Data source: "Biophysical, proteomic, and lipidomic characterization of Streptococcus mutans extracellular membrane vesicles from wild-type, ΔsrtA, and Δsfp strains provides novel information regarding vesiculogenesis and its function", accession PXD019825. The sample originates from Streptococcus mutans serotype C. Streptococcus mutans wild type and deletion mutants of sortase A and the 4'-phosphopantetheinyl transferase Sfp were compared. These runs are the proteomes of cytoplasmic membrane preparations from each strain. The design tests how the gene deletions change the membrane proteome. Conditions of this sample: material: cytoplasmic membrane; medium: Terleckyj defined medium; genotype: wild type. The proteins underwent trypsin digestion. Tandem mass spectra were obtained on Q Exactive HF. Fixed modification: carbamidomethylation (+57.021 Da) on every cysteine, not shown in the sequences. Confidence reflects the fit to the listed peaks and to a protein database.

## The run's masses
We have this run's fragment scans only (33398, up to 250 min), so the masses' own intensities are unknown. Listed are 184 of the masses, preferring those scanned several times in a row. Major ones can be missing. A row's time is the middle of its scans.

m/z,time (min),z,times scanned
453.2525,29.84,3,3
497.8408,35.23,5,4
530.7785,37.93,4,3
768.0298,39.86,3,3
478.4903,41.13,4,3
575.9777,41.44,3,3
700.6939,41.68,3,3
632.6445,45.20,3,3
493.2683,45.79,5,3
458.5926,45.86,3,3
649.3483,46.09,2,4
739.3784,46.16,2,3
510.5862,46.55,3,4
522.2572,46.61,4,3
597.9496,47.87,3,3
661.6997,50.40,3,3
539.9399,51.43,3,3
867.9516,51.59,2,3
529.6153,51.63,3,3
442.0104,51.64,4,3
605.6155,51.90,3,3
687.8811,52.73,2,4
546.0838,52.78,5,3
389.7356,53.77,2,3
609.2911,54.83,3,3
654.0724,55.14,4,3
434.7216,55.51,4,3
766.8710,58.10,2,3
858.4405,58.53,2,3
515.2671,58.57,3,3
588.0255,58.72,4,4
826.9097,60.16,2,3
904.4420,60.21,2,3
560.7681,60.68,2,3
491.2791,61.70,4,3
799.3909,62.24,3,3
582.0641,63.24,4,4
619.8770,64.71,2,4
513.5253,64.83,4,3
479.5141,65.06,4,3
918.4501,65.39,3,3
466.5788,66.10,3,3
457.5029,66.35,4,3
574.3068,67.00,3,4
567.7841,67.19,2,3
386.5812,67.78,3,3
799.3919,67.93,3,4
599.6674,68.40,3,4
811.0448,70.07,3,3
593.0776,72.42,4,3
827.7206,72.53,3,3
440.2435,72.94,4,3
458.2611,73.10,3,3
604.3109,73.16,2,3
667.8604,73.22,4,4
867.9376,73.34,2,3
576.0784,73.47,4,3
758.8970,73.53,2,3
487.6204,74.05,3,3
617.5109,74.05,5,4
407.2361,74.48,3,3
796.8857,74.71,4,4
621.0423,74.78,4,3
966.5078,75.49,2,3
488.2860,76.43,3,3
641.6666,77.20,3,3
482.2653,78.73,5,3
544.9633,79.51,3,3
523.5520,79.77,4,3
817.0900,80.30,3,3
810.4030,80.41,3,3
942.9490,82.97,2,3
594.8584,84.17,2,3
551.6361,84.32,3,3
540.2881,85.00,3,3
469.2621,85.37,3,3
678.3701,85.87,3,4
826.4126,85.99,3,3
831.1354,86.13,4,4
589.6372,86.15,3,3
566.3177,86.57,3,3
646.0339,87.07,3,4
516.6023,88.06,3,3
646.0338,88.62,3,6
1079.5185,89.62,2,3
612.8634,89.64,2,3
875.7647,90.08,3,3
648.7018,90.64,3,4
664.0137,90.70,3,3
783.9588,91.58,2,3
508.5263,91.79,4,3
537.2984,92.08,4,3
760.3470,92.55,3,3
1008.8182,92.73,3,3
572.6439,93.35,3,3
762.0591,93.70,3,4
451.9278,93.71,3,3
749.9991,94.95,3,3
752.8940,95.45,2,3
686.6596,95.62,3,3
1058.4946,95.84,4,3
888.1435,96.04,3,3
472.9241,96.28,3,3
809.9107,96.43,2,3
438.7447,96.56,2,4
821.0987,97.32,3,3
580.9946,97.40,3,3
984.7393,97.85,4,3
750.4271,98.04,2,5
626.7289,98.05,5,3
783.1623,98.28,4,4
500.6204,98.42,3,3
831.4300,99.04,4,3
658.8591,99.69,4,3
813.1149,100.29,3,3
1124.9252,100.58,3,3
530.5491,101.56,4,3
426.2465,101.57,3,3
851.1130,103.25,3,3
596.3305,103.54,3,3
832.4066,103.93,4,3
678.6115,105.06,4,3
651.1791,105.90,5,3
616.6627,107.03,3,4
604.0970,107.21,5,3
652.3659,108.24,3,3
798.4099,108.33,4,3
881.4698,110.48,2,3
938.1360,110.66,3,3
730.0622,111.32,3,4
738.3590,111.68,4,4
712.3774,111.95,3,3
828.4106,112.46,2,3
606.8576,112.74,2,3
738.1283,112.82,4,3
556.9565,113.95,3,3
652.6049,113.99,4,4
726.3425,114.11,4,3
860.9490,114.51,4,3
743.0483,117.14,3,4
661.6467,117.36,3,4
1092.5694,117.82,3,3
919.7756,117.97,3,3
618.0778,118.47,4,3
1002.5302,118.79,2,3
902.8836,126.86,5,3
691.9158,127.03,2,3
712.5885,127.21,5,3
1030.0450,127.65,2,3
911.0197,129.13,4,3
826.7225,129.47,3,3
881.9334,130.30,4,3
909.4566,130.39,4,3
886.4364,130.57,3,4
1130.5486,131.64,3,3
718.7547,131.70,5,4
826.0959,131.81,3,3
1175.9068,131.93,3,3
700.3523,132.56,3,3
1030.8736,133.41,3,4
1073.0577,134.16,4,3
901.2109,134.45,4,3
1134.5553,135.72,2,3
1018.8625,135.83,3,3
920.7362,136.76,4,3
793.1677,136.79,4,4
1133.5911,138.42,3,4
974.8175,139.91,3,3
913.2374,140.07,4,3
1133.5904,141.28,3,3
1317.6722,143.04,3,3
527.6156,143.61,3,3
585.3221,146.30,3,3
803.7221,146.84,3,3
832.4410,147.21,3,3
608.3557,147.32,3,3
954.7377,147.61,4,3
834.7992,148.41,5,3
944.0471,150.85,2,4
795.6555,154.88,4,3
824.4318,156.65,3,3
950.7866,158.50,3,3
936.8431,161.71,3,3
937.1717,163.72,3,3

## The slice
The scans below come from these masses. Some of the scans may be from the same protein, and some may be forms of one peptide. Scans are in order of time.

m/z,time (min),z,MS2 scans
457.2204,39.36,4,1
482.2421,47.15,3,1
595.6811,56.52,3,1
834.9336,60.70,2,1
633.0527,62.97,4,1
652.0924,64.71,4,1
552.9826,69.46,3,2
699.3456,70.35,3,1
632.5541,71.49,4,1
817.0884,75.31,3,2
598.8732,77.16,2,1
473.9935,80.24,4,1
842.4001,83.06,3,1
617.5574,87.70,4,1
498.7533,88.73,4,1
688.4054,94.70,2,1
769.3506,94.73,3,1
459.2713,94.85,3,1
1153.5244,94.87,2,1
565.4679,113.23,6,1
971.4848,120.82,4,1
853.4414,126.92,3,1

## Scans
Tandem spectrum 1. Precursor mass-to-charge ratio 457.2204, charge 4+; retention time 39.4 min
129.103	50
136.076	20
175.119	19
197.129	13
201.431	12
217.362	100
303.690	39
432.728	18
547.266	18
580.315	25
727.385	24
Likeliest peptide: TNQFEINDHFYNKR (probable, 90%)
From: Protein DltD (dlt4, Q7BU39)
Interpreted peaks: 175.12 y1 +R, 580.32 y4 +YNK, 727.39 y5 +F, 432.73 y6^2 +H, 547.27 y8^2 +ND, 136.08 immonium Y

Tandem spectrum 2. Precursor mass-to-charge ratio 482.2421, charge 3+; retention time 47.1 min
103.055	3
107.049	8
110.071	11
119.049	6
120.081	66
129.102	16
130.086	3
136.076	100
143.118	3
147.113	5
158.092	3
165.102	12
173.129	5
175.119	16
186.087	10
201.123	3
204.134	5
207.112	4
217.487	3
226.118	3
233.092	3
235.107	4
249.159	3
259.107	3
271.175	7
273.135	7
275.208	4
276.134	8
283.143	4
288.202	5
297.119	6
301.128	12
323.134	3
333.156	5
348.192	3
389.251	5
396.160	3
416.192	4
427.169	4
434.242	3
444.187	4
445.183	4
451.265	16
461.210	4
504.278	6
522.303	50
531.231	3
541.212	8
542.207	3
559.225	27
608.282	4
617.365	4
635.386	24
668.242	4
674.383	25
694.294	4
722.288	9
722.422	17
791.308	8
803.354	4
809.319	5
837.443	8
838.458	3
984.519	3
Likeliest peptide: FQANFYGLDNKK (probable, 90%)
From: DNA topoisomerase 1 (topA, Q8DUD3)
Interpreted peaks: 147.11 y1 +K, 275.21 y2 +K, 389.25 y3 +N, 504.28 y4 +D, 617.37 y5 +L, 674.38 y6 +G, 837.44 y7 +Y, 984.52 y8 +F, 276.13 b2 +FQ, 461.21 b4 +AN, 608.28 b5 +F, 129.10 y1-H2O, 130.09 y1-NH3, 259.11 b2-NH3, 444.19 b4-NH3, 158.09 internal AN-CO, 186.09 internal AN, 333.16 internal ANF, 120.08 immonium F, 136.08 immonium Y
Looks chimeric with: HYGSNYSIAYLR/3 at m/z 481.91, with 175.12 y1, 288.20 y2, 301.13 b2, 445.18 b4, 451.27 y3, 522.30 y4, 559.23 b5, 635.39 y5, 722.29 b6, 722.42 y6, 809.32 b7

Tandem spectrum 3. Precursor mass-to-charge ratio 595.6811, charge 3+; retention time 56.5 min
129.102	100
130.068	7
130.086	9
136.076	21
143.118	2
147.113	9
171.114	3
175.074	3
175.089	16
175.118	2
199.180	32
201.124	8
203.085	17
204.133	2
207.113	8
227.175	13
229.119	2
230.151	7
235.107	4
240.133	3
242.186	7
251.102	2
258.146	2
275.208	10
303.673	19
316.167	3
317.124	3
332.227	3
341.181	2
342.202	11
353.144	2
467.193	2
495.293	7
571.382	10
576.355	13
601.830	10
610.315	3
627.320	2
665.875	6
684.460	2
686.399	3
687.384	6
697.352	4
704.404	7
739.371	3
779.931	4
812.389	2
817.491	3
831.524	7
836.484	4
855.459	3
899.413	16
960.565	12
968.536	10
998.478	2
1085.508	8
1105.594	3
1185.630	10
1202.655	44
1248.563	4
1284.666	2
Likeliest peptide: LLDIKPSSNLQGMIKK (confident, 99%)
From: Protein DltD (dlt4, Q7BU39)
Interpreted peaks: 147.11 y1 +K, 275.21 y2 +K, 576.36 y5 +GMI, 704.40 y6 +Q, 817.49 y7 +L, 1105.59 y10 +SSN, 1202.66 y11 +P, 601.83 y11^2, 665.88 y12^2 +K, 779.93 y14^2 +DI, 836.48 y15^2 +L, 227.18 b2 +LL, 342.20 b3 +D, 968.54 b9, 129.10 y1-H2O, 130.09 y1-NH3, 687.38 y6-NH3, 1185.63 y11-NH3, 199.18 a2, 317.12 internal QGM
Looks chimeric with: MAVSFYSVSDSDYKGK/3 at m/z 595.28, with 203.09 b2, 204.13 y2, 332.23 y3, 495.29 y4, 610.32 y5, 697.35 y6, 899.41 y8, 998.48 y9, 1085.51 y10, 1248.56 y11

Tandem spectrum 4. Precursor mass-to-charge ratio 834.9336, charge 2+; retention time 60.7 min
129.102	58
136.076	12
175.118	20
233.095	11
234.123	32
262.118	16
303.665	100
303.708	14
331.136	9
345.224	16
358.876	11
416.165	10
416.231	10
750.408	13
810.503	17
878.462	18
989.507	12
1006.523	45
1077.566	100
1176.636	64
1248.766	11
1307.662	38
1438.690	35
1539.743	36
Likeliest peptide: KTMMVAQQLYEGIR selected as M+1 (confident, 99%)
From: DNA topoisomerase 1 (topA, Q8DUD3)
Interpreted peaks: 175.12 y1 +R, 345.22 y3 +GI, 750.41 y6 +LYE, 878.46 y7 +Q, 1006.52 y8 +Q, 1077.57 y9 +A, 1176.64 y10 +V, 1307.66 y11 +M, 1438.69 y12 +M, 1539.74 y13 +T, 989.51 y8-NH3, 233.10 internal TM, 136.08 immonium Y

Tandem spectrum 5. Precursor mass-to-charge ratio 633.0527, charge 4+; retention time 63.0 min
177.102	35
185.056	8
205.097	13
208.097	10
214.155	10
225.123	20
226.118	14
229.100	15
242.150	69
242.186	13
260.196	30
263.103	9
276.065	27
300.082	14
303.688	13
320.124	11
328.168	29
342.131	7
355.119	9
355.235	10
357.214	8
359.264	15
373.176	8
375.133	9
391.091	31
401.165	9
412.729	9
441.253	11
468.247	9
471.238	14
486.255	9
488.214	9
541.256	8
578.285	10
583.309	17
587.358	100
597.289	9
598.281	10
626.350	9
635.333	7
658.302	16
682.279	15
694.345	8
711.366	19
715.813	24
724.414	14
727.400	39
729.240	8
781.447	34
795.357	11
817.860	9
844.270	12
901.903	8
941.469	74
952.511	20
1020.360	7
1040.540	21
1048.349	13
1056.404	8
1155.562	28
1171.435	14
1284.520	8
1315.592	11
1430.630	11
Likeliest peptide: IQIKDEPAGFDCDVCGHPMVIK (confident, 99%)
From: DNA topoisomerase 1 (topA, Q8DUD3)
Interpreted peaks: 260.20 y2 +IK, 359.26 y3 +V, 587.36 y5 +PM, 724.41 y6 +H, 781.45 y7 +G, 941.47 y8 +C, 471.24 y8^2, 1040.54 y9 +V, 1155.56 y10 +D, 578.29 y10^2, 1315.59 y11 +C, 658.30 y11^2, 1430.63 y12 +D, 715.81 y12^2, 817.86 y14^2 +GF, 901.90 y16^2 +PA, 242.15 b2 +IQ, 355.24 b3 +I, 727.40 b6 +KDE, 412.73 b7^2 +P, 952.51 b9 +AG, 242.19 y2-H2O, 225.12 b2-NH3, 468.25 b9-NH3^2, 214.16 a2, 177.10 internal GF-CO, 205.10 internal GF, 226.12 internal PAG, 229.10 internal PM, 263.10 internal FD, 276.07 internal DC, 320.12 internal GFD, 328.17 internal PMV, 342.13 internal DEP, 355.12 internal CGH, 357.21 internal IKD, 375.13 internal CDV, 391.09 internal DCD, 441.25 internal PMVI, 486.26 internal IKDE, 488.21 internal PAGFD

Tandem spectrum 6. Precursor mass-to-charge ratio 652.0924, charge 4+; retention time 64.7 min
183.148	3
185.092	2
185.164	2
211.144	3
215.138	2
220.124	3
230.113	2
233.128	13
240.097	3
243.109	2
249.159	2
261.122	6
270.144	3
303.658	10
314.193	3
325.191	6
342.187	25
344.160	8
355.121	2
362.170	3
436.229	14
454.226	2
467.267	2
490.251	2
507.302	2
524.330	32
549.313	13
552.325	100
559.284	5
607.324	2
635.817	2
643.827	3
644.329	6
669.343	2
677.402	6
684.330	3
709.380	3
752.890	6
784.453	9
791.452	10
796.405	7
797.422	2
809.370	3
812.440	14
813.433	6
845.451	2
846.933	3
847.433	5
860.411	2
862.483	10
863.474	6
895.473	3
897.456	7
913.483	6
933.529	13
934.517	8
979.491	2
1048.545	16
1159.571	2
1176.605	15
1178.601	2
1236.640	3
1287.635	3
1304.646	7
Likeliest peptide: RNAPLPYTTSSLQQDAANKINFR (confident, 99%)
From: DNA topoisomerase 1 (topA, Q8DUD3)
Interpreted peaks: 436.23 y3 +NFR, 549.31 y4 +I, 677.40 y5 +K, 791.45 y6 +N, 862.48 y7 +A, 933.53 y8 +A, 467.27 y8^2, 1048.55 y9 +D, 1176.61 y10 +Q, 1304.65 y11 +Q, 709.38 y12^2 +L, 752.89 y13^2 +S, 796.41 y14^2 +S, 846.93 y15^2 +T, 897.46 y16^2 +T, 342.19 b3 +RNA, 220.12 b4^2 +P, 552.33 b5 +L, 325.19 b6^2 +P, 812.44 b7 +Y, 913.48 b8 +T, 845.45 y7-NH3, 1159.57 y10-NH3, 1287.64 y11-NH3, 643.83 y11-H2O^2, 644.33 y11-NH3^2, 895.47 b8-H2O, 314.19 a3, 524.33 a5, 183.15 internal PL-CO, 211.14 internal PL, 233.13 internal PY-CO, 261.12 internal PY, 344.16 internal PYT-H2O, 362.17 internal PYT, 847.43 y15^2 13C

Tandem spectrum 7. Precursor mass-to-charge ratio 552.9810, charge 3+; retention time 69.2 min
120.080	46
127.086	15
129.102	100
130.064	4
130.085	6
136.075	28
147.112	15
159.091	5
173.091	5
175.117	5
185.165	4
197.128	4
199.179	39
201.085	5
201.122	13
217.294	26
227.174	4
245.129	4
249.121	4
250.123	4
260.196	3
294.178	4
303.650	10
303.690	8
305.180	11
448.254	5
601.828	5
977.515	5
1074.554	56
Against scan 3, this peptide measures about 128.10 Da lighter. The peaks in common include that scan's b2 and y1. Moved by the same mass, divided by the ion's charge: that scan's y5 to 448.25 (y4 here), y11 to 1074.55 (y10 here), y12^2 to 601.83 (y11^2 here).
Likeliest peptide: LLDIKPSSNLQGMIK (confident, 99%)
From: Protein DltD (dlt4, Q7BU39)
Interpreted peaks: 147.11 y1 +K, 260.20 y2 +I, 448.25 y4 +GM, 1074.55 y10, 601.83 y11^2 +K, 227.17 b2 +LL, 129.10 y1-H2O, 130.09 y1-NH3, 199.18 a2

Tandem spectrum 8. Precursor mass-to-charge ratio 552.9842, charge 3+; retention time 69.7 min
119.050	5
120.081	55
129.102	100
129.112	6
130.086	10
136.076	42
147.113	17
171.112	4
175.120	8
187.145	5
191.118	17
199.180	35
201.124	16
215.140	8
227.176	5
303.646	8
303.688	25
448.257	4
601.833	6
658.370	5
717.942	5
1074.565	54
The same precursor as scan 7. The peaks in common include that scan's b2, y1, y4, y10 and y11^2.
Likeliest peptide: LLDIKPSSNLQGMIK (probable, 90%)
From: Protein DltD (dlt4, Q7BU39)
Interpreted peaks: 147.11 y1 +K, 448.26 y4 +GMI, 1074.57 y10, 601.83 y11^2 +K, 658.37 y12^2 +I, 227.18 b2 +LL, 129.10 y1-H2O, 130.09 y1-NH3, 199.18 a2

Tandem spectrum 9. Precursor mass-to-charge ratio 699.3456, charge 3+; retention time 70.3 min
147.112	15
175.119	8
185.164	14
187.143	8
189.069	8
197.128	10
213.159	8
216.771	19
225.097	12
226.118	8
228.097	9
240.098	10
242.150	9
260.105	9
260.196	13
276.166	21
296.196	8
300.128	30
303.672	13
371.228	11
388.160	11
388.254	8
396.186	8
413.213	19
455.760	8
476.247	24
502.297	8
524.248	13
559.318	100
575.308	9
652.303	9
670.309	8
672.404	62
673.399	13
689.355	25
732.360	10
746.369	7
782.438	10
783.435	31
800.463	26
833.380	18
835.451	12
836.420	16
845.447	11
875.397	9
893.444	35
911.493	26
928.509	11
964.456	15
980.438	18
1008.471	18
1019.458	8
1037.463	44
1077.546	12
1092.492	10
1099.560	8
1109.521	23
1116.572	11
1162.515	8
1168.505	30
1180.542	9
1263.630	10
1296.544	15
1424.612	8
Likeliest peptide: GSTSLSHYFGMQQIGNQIK (confident, 99%)
From: Protein DltD (dlt4, Q7BU39)
Interpreted peaks: 147.11 y1 +K, 260.20 y2 +I, 388.25 y3 +Q, 502.30 y4 +N, 559.32 y5 +G, 672.40 y6 +I, 800.46 y7 +Q, 928.51 y8 +Q, 1116.57 y10 +GM, 1263.63 y11 +F, 670.31 b7, 833.38 b8 +Y, 980.44 b9 +F, 1037.46 b10 +G, 1168.51 b11 +M, 1296.54 b12 +Q, 1424.61 b13 +Q, 371.23 y3-NH3, 783.44 y7-NH3, 911.49 y8-NH3, 1099.56 y10-NH3, 228.10 b3-H2O, 652.30 b7-H2O, 1019.46 b10-H2O, 189.07 internal GM, 225.10 internal SH, 242.15 internal QI, 260.11 internal MQ, 300.13 internal GNQ, 388.16 internal SHY, 413.21 internal QIGN

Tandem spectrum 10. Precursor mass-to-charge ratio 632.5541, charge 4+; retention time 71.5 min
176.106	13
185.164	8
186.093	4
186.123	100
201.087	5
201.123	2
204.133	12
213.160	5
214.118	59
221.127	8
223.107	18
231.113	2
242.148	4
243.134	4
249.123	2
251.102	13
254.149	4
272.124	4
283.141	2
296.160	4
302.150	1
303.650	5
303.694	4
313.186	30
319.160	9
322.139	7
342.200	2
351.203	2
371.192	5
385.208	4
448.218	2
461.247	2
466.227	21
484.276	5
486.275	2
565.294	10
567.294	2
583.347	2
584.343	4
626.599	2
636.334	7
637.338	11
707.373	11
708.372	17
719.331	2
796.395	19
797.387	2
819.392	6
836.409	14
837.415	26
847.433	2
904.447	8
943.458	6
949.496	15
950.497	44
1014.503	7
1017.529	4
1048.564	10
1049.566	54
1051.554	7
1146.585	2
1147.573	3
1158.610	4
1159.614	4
Likeliest peptide: FTAEMESKLDEVEIGKEEWQK selected as M+1 (probable, 90%)
From: DNA topoisomerase 1 (topA, Q8DUD3)
Interpreted peaks: 461.25 y3 +WQK, 719.33 y5 +EE, 847.43 y6 +K, 283.14 y6^3, 904.45 y7 +G, 302.15 y7^3, 1017.53 y8 +I, 1146.59 y9 +E, 249.12 b2 +FT, 231.11 b2-H2O, 221.13 a2

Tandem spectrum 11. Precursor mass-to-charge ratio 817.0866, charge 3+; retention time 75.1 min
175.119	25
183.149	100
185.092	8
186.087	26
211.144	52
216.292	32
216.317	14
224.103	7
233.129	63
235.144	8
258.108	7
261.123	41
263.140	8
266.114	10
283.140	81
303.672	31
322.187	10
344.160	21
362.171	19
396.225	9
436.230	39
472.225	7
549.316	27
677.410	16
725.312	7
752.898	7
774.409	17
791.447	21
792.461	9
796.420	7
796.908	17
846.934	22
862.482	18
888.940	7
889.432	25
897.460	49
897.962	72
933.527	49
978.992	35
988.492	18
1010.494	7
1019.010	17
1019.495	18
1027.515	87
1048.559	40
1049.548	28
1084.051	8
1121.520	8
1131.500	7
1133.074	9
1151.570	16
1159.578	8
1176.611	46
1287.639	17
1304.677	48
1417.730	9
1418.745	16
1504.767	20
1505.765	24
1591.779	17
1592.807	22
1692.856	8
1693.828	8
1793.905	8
Against scan 6, the neutral mass is about 156.10 Da lighter. The peaks in common include scan 6's y7, y8, y9, y10, y13^2, y14^2, y15^2 and y16^2. Shifted by that mass: scan 6's b3 to 186.09 (b2 here), b5 to 396.23 (b4 here).
Likeliest peptide: NAPLPYTTSSLQQDAANKINFR (confident, 99%)
From: DNA topoisomerase 1 (topA, Q8DUD3)
Interpreted peaks: 175.12 y1 +R, 322.19 y2 +F, 436.23 y3 +N, 549.32 y4 +I, 677.41 y5 +K, 791.45 y6 +N, 862.48 y7 +A, 933.53 y8 +A, 1048.56 y9 +D, 1176.61 y10 +Q, 1304.68 y11 +Q, 1417.73 y12 +L, 1504.77 y13 +S, 752.90 y13^2, 796.42 y14^2 +S, 1692.86 y15 +T, 846.93 y15^2, 1793.91 y16 +T, 897.46 y16^2, 978.99 y17^2 +Y, 1027.52 y18^2 +P, 1084.05 y19^2 +L, 186.09 b2 +NA, 283.14 b3 +P, 396.23 b4 +L, 1159.58 y10-NH3, 1287.64 y11-NH3, 888.94 y16-NH3^2, 1019.01 y18-NH3^2, 266.11 b3-NH3, 183.15 internal PL-CO, 211.14 internal PL, 233.13 internal PY-CO, 258.11 internal DAA, 261.12 internal PY, 344.16 internal PYT-H2O, 362.17 internal PYT, 897.96 y16^2 13C, 1418.75 y12 13C, 1505.77 y13 13C

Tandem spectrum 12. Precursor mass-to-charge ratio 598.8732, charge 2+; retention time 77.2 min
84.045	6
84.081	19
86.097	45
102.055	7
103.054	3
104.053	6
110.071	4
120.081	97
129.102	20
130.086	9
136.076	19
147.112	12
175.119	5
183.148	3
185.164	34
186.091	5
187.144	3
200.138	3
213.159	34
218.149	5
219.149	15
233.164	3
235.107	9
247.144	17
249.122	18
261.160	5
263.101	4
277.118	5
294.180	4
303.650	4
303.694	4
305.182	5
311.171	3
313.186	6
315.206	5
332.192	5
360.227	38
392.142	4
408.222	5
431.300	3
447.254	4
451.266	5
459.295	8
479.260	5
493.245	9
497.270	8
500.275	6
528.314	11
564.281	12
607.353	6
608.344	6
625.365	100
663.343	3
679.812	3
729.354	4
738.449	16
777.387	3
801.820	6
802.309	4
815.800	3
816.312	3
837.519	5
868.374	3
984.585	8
Likeliest peptide: VIFVIPPVNAK (confident, 99%)
From: Protein DltD (dlt4, Q7BU39)
Interpreted peaks: 147.11 y1 +K, 218.15 y2 +A, 332.19 y3 +N, 528.31 y5 +PV, 625.37 y6 +P, 313.19 y6^2, 738.45 y7 +I, 837.52 y8 +V, 984.59 y9 +F, 213.16 b2 +VI, 360.23 b3 +F, 459.30 b4 +V, 129.10 y1-H2O, 130.09 y1-NH3, 200.14 y2-H2O, 608.34 y6-NH3, 185.16 a2, 431.30 a4, 219.15 internal FV-CO, 233.16 internal IF-CO, 247.14 internal FV, 261.16 internal IF, 294.18 internal PPV, 311.17 internal PVN, 408.22 internal PPVN, 479.26 internal PPVNA, 84.08 immonium K-NH3, 86.10 immonium L/I, 120.08 immonium F

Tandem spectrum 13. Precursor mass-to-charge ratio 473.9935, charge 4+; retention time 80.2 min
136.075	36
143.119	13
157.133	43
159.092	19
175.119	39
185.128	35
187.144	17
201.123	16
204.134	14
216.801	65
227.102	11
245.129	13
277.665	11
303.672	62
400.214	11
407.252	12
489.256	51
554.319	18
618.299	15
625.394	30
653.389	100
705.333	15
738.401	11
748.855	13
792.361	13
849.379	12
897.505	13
Likeliest peptide: RHLFVPFFGSSEWQR (confident, 99%)
From: Protein DltD (dlt4, Q7BU39)
Interpreted peaks: 175.12 y1 +R, 489.26 y3 +WQ, 245.13 y3^2, 618.30 y4 +E, 705.33 y5 +S, 792.36 y6 +S, 849.38 y7 +G, 407.25 b3 +RHL, 554.32 b4 +F, 277.67 b4^2, 653.39 b5 +V, 897.51 b7 +PF, 625.39 a5, 159.09 immonium W

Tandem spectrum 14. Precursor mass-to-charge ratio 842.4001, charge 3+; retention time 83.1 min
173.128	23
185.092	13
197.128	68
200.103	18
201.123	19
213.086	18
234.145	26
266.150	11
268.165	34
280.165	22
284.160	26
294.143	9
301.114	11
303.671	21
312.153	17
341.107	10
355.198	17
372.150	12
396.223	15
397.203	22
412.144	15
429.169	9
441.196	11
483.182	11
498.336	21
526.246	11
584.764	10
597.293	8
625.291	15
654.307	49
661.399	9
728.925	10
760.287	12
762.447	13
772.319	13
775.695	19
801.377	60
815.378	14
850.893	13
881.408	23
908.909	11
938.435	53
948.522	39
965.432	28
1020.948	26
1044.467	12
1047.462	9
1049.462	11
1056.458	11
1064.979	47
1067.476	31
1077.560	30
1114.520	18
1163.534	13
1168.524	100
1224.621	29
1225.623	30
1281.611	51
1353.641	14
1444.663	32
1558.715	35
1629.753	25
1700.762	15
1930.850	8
Likeliest peptide: ISPVAQNDAANYITEHFGAEYSK (confident, 99%)
From: DNA topoisomerase 1 (topA, Q8DUD3)
Interpreted peaks: 234.15 y2 +SK, 397.20 y3 +Y, 526.25 y4 +E, 597.29 y5 +A, 654.31 y6 +G, 801.38 y7 +F, 938.44 y8 +H, 1067.48 y9 +E, 1168.52 y10 +T, 584.76 y10^2, 1281.61 y11 +I, 1444.66 y12 +Y, 1558.72 y13 +N, 1629.75 y14 +A, 815.38 y14^2, 850.89 y15^2 +A, 965.43 y17^2 +ND, 1064.98 y19^2 +AQ, 1114.52 y20^2 +V, 775.70 y21^3 +P, 201.12 b2 +IS, 1049.46 y9-H2O, 1020.95 y18-NH3^2, 1056.46 y19-NH3^2, 280.17 b3-H2O, 173.13 a2, 185.09 internal SP, 197.13 internal PV, 200.10 internal AQ, 266.15 internal SPV-H2O, 268.17 internal PVA, 284.16 internal SPV, 301.11 internal NDA, 355.20 internal SPVA, 372.15 internal NDAA, 396.22 internal PVAQ, 429.17 internal AQND, 625.29 internal PVAQND

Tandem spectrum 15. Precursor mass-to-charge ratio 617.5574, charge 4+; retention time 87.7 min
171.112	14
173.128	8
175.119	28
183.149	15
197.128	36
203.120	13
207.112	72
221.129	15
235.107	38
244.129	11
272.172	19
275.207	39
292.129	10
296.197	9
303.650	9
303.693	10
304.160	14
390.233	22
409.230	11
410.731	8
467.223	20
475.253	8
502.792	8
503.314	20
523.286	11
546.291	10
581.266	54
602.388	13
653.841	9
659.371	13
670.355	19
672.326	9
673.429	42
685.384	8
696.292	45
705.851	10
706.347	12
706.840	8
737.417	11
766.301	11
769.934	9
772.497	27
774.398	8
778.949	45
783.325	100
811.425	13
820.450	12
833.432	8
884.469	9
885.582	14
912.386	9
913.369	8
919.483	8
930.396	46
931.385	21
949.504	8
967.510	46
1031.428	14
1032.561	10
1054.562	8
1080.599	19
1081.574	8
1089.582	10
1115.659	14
Likeliest peptide: SFLKKEDALFGSLTFSDNYER (confident, 99%)
From: Protein DltD (dlt4, Q7BU39)
Interpreted peaks: 175.12 y1 +R, 304.16 y2 +E, 467.22 y3 +Y, 581.27 y4 +N, 696.29 y5 +D, 783.33 y6 +S, 930.40 y7 +F, 1031.43 y8 +T, 235.11 b2 +SF, 919.48 b8, 1032.56 b9 +L, 766.30 y6-NH3, 912.39 y7-H2O, 913.37 y7-NH3, 653.84 b12-NH3^2, 207.11 a2, 292.13 internal FGS
Looks chimeric with: VPVPTGSVTELVAVLDKK/3 at m/z 618.03, with 197.13 b2, 275.21 y2, 296.20 b3, 390.23 y3, 503.31 y4, 602.39 y5, 737.42 b8, 967.51 b10, 1115.66 y10

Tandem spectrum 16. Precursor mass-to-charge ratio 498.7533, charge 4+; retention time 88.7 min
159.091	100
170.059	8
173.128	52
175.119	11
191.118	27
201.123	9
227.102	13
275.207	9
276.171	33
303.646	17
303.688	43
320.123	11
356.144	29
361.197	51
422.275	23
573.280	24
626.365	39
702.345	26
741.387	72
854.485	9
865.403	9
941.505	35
Likeliest peptide: AFKPEEYWSIDGFFKK (confident, 99%)
From: DNA topoisomerase 1 (topA, Q8DUD3)
Interpreted peaks: 275.21 y2 +KK, 422.28 y3 +F, 626.37 y5 +GF, 741.39 y6 +D, 854.49 y7 +I, 941.51 y8 +S, 702.35 b6, 865.40 b7 +Y, 191.12 a2, 173.13 internal SI-CO, 201.12 internal SI, 227.10 internal PE, 276.17 internal FK, 320.12 internal DGF, 356.14 internal PEE, 159.09 immonium W

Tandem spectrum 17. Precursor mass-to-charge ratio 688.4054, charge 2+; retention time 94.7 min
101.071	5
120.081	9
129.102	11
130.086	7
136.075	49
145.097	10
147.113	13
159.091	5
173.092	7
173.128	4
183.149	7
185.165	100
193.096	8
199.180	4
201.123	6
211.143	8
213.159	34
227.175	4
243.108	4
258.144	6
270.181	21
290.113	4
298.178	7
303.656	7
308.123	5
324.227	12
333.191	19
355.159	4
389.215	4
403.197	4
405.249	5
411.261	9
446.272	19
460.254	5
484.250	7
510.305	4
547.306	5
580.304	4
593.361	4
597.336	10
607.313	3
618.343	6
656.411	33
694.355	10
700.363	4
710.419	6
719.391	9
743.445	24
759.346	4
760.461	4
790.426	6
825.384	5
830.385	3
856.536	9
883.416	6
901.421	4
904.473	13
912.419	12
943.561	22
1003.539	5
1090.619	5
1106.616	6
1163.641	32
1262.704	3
Likeliest peptide: IVGYSISPILWK (confident, 99%)
From: DNA topoisomerase 1 (topA, Q8DUD3)
Interpreted peaks: 147.11 y1 +K, 333.19 y2 +W, 446.27 y3 +L, 656.41 y5 +PI, 743.45 y6 +S, 856.54 y7 +I, 943.56 y8 +S, 1106.62 y9 +Y, 1163.64 y10 +G, 1262.70 y11 +V, 213.16 b2 +IV, 270.18 b3 +G, 129.10 y1-H2O, 130.09 y1-NH3, 185.17 a2, 173.13 internal SI-CO, 183.15 internal PI-CO, 199.18 internal IL-CO, 201.12 internal SI, 211.14 internal PI, 227.18 internal IL, 290.11 internal GYS-H2O, 298.18 internal ISP, 308.12 internal GYS, 324.23 internal PIL, 411.26 internal ISPI, 510.31 internal PILW, 136.08 immonium Y, 159.09 immonium W

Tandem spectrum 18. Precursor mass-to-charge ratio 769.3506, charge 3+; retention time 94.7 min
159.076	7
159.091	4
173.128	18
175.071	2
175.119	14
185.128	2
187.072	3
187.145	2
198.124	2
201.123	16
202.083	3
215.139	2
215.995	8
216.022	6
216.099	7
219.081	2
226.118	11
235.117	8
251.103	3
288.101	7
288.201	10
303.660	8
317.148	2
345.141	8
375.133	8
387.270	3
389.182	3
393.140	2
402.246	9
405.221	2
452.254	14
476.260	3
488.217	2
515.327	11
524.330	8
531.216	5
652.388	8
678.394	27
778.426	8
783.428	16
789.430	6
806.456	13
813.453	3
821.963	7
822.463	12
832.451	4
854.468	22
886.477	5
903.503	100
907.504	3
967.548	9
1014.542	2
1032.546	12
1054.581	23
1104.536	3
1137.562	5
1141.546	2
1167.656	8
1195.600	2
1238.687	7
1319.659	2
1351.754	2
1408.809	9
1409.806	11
Likeliest peptide: SSMSIDFDNNYEPQYINIR (confident, 99%)
From: DNA topoisomerase 1 (topA, Q8DUD3)
Interpreted peaks: 175.12 y1 +R, 288.20 y2 +I, 402.25 y3 +N, 515.33 y4 +I, 678.39 y5 +Y, 806.46 y6 +Q, 903.50 y7 +P, 452.25 y7^2, 1032.55 y8 +E, 1195.60 y9 +Y, 175.07 b2 +SS, 393.14 b4 +MS, 789.43 y6-NH3, 886.48 y7-NH3, 1014.54 y8-H2O, 288.10 b3-H2O, 375.13 b4-H2O, 488.22 b5-H2O, 173.13 internal SI-CO, 198.12 internal PQ-CO, 201.12 internal SI, 219.08 internal SM, 226.12 internal PQ, 389.18 internal PQY

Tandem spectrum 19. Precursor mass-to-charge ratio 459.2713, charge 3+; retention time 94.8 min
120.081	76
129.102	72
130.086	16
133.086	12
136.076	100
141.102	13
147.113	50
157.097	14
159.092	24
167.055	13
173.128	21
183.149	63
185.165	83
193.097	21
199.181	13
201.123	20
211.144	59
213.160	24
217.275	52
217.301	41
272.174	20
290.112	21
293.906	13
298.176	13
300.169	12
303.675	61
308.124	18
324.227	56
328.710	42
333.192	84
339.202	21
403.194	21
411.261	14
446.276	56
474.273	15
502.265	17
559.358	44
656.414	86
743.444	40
Same neutral mass as scan 17, at another charge and at about the same time. Shared peaks include that scan's b2, y1, y2, y3, y5 and y6.
Likeliest peptide: IVGYSISPILWK (confident, 99%)
From: DNA topoisomerase 1 (topA, Q8DUD3)
Interpreted peaks: 147.11 y1 +K, 333.19 y2 +W, 446.28 y3 +L, 559.36 y4 +I, 656.41 y5 +P, 328.71 y5^2, 743.44 y6 +S, 213.16 b2 +IV, 129.10 y1-H2O, 130.09 y1-NH3, 502.27 b5-H2O, 185.17 a2, 157.10 internal VG, 173.13 internal SI-CO, 183.15 internal PI-CO, 201.12 internal SI, 211.14 internal PI, 272.17 internal LW-CO, 290.11 internal GYS-H2O, 298.18 internal ISP, 300.17 internal LW, 308.12 internal GYS, 324.23 internal PIL, 411.26 internal ISPI, 136.08 immonium Y, 159.09 immonium W

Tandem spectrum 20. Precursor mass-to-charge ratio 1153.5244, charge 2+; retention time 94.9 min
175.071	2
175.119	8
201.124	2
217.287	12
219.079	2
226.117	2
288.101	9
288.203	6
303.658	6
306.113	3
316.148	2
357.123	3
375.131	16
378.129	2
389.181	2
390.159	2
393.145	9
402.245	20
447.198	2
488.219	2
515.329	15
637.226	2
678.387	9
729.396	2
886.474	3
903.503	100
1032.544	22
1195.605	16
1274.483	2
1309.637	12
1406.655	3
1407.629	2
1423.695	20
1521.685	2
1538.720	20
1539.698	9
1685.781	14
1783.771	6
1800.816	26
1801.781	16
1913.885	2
Same neutral mass as scan 18, in a different charge state and at about the same time. Recurring here: that scan's y1, y2, y3, y4, y5, y7, y8 and y9.
Likeliest peptide: SSMSIDFDNNYEPQYINIR (confident, 99%)
From: DNA topoisomerase 1 (topA, Q8DUD3)
Interpreted peaks: 175.12 y1 +R, 288.20 y2 +I, 402.25 y3 +N, 515.33 y4 +I, 678.39 y5 +Y, 903.50 y7 +PQ, 1032.54 y8 +E, 1195.61 y9 +Y, 1309.64 y10 +N, 1423.70 y11 +N, 1538.72 y12 +D, 1685.78 y13 +F, 1800.82 y14 +D, 1913.89 y15 +I, 175.07 b2 +SS, 306.11 b3 +M, 393.15 b4 +S, 1274.48 b11, 886.47 y7-NH3, 1406.66 y11-NH3, 1521.69 y12-NH3, 1783.77 y14-NH3, 288.10 b3-H2O, 375.13 b4-H2O, 488.22 b5-H2O, 201.12 internal SI, 219.08 internal SM, 226.12 internal PQ, 316.15 internal SID, 378.13 internal DFD, 389.18 internal PQY, 729.40 internal PQYINI

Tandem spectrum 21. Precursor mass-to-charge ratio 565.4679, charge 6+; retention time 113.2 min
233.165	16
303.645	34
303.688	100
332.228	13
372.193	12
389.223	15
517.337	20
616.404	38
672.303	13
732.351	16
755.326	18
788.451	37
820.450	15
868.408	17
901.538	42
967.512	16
Likeliest peptide: QIFLASDPDREGEAISWHLAHILDLDLKGK (possible, 60%) or something unlisted (possible, 40%)
From: DNA topoisomerase 1 (topA, Q8DUD3), if the peptide is right
Interpreted peaks: 332.23 y3 +KGK, 788.45 y7, 901.54 y8 +L, 389.22 b3 +QIF, 372.19 b3-NH3

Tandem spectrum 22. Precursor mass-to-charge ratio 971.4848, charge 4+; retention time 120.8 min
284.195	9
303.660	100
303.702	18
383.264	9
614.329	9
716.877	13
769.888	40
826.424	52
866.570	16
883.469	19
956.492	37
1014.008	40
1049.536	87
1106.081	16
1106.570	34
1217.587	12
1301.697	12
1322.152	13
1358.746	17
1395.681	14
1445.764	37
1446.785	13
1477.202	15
Likeliest peptide: GTSPIAFQQYFSSEQ[+0.9840]LADFLLNQTGSTADRYAAKR (possible, 45%) or GTSPIAFQQYFSSEQLADFLLNQTGSTADRYAAKR selected as M+1 (possible, 40%)
Either deamidation, or the instrument picked a heavier isotope.
From: Protein DltD (dlt4, Q7BU39)
Interpreted peaks (best match): 769.89 y14^2, 826.42 y15^2 +L, 956.49 y17^2 +FL, 1014.01 y18^2 +D, 1049.54 y19^2 +A, 1106.08 y20^2 +L, 1322.15 y24^2, 1395.68 y25^2 +F, 1477.20 y26^2 +Y

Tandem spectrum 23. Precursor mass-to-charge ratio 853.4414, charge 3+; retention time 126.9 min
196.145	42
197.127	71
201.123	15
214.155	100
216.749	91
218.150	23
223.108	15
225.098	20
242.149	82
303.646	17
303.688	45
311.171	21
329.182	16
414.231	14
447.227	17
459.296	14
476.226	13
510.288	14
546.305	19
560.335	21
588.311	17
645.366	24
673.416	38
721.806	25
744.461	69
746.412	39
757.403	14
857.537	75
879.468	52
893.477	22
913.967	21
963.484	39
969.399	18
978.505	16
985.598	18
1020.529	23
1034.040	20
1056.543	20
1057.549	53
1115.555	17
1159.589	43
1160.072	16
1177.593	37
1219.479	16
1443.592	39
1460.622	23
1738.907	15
Likeliest peptide: QLSYLQSPEYNDLQLALTQLAK with a sodium ion in place of a proton (+21.982 Da); the site is not settled (probable, 90%)
From: Protein DltD (dlt4, Q7BU39)
Interpreted peaks: 218.15 y2 +AK, 459.30 y4 +QL, 560.34 y5 +T, 673.42 y6 +L, 744.46 y7 +A, 857.54 y8 +L, 985.60 y9 +Q, 1738.91 y15, 1034.04 y18^2 +LQS, 1115.56 y19^2 +Y, 242.15 b2 +QL, 329.18 b3 +S, 1460.62 b12, 201.12 y2-NH3, 311.17 b3-H2O, 588.31 b5-NH3, 1443.59 b12-NH3, 214.16 a2, 414.23 internal ALTQ

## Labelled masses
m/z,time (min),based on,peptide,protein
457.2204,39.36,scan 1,TNQFEINDHFYNKR,dlt4
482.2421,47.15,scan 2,FQANFYGLDNKK,topA
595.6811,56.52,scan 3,LLDIKPSSNLQGMIKK,dlt4
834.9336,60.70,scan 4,KTMMVAQQLYEGIR selected as M+1,topA
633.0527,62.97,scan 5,IQIKDEPAGFDCDVCGHPMVIK,topA
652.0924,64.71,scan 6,RNAPLPYTTSSLQQDAANKINFR,topA
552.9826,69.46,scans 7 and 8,LLDIKPSSNLQGMIK,dlt4
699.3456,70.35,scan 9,GSTSLSHYFGMQQIGNQIK,dlt4
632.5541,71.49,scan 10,FTAEMESKLDEVEIGKEEWQK selected as M+1,topA
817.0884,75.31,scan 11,NAPLPYTTSSLQQDAANKINFR,topA
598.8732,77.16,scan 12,VIFVIPPVNAK,dlt4
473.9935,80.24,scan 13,RHLFVPFFGSSEWQR,dlt4
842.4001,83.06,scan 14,ISPVAQNDAANYITEHFGAEYSK,topA
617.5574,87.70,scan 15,SFLKKEDALFGSLTFSDNYER,dlt4
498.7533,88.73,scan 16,AFKPEEYWSIDGFFKK,topA
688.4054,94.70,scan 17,IVGYSISPILWK,topA
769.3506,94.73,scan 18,SSMSIDFDNNYEPQYINIR,topA
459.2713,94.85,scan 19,IVGYSISPILWK,topA
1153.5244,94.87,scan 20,SSMSIDFDNNYEPQYINIR,topA
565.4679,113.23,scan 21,QIFLASDPDREGEAISWHLAHILDLDLKGK (uncertain),"topA, if the peptide is right"
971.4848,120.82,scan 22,GTSPIAFQQYFSSEQ[+0.9840]LADFLLNQTGSTADRYAAKR (uncertain),dlt4
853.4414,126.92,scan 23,"QLSYLQSPEYNDLQLALTQLAK plus a sodium ion in place of a proton (+21.982 Da), site not determined",dlt4

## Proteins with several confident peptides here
- Scans 1, 3, 7, 8, 9, 12, 13, 15, 22 and 23: 9 peptides of Protein DltD (dlt4, Q7BU39). These scans cover residues 64-78, 104-122, 139-189, 209-229, 261-274, 288-309 and 314-324 of its 421 residues.
- Scans 2, 4, 5, 6, 10, 11, 14, 16, 17, 18, 19 and 20: 10 peptides of DNA topoisomerase 1 (topA, Q8DUD3). These scans cover residues 58-76, 163-174, 202-217, 222-233, 266-288, 291-304, 324-346, 536-556 and 579-600 of its 705 residues. Scan 21 may belong here too.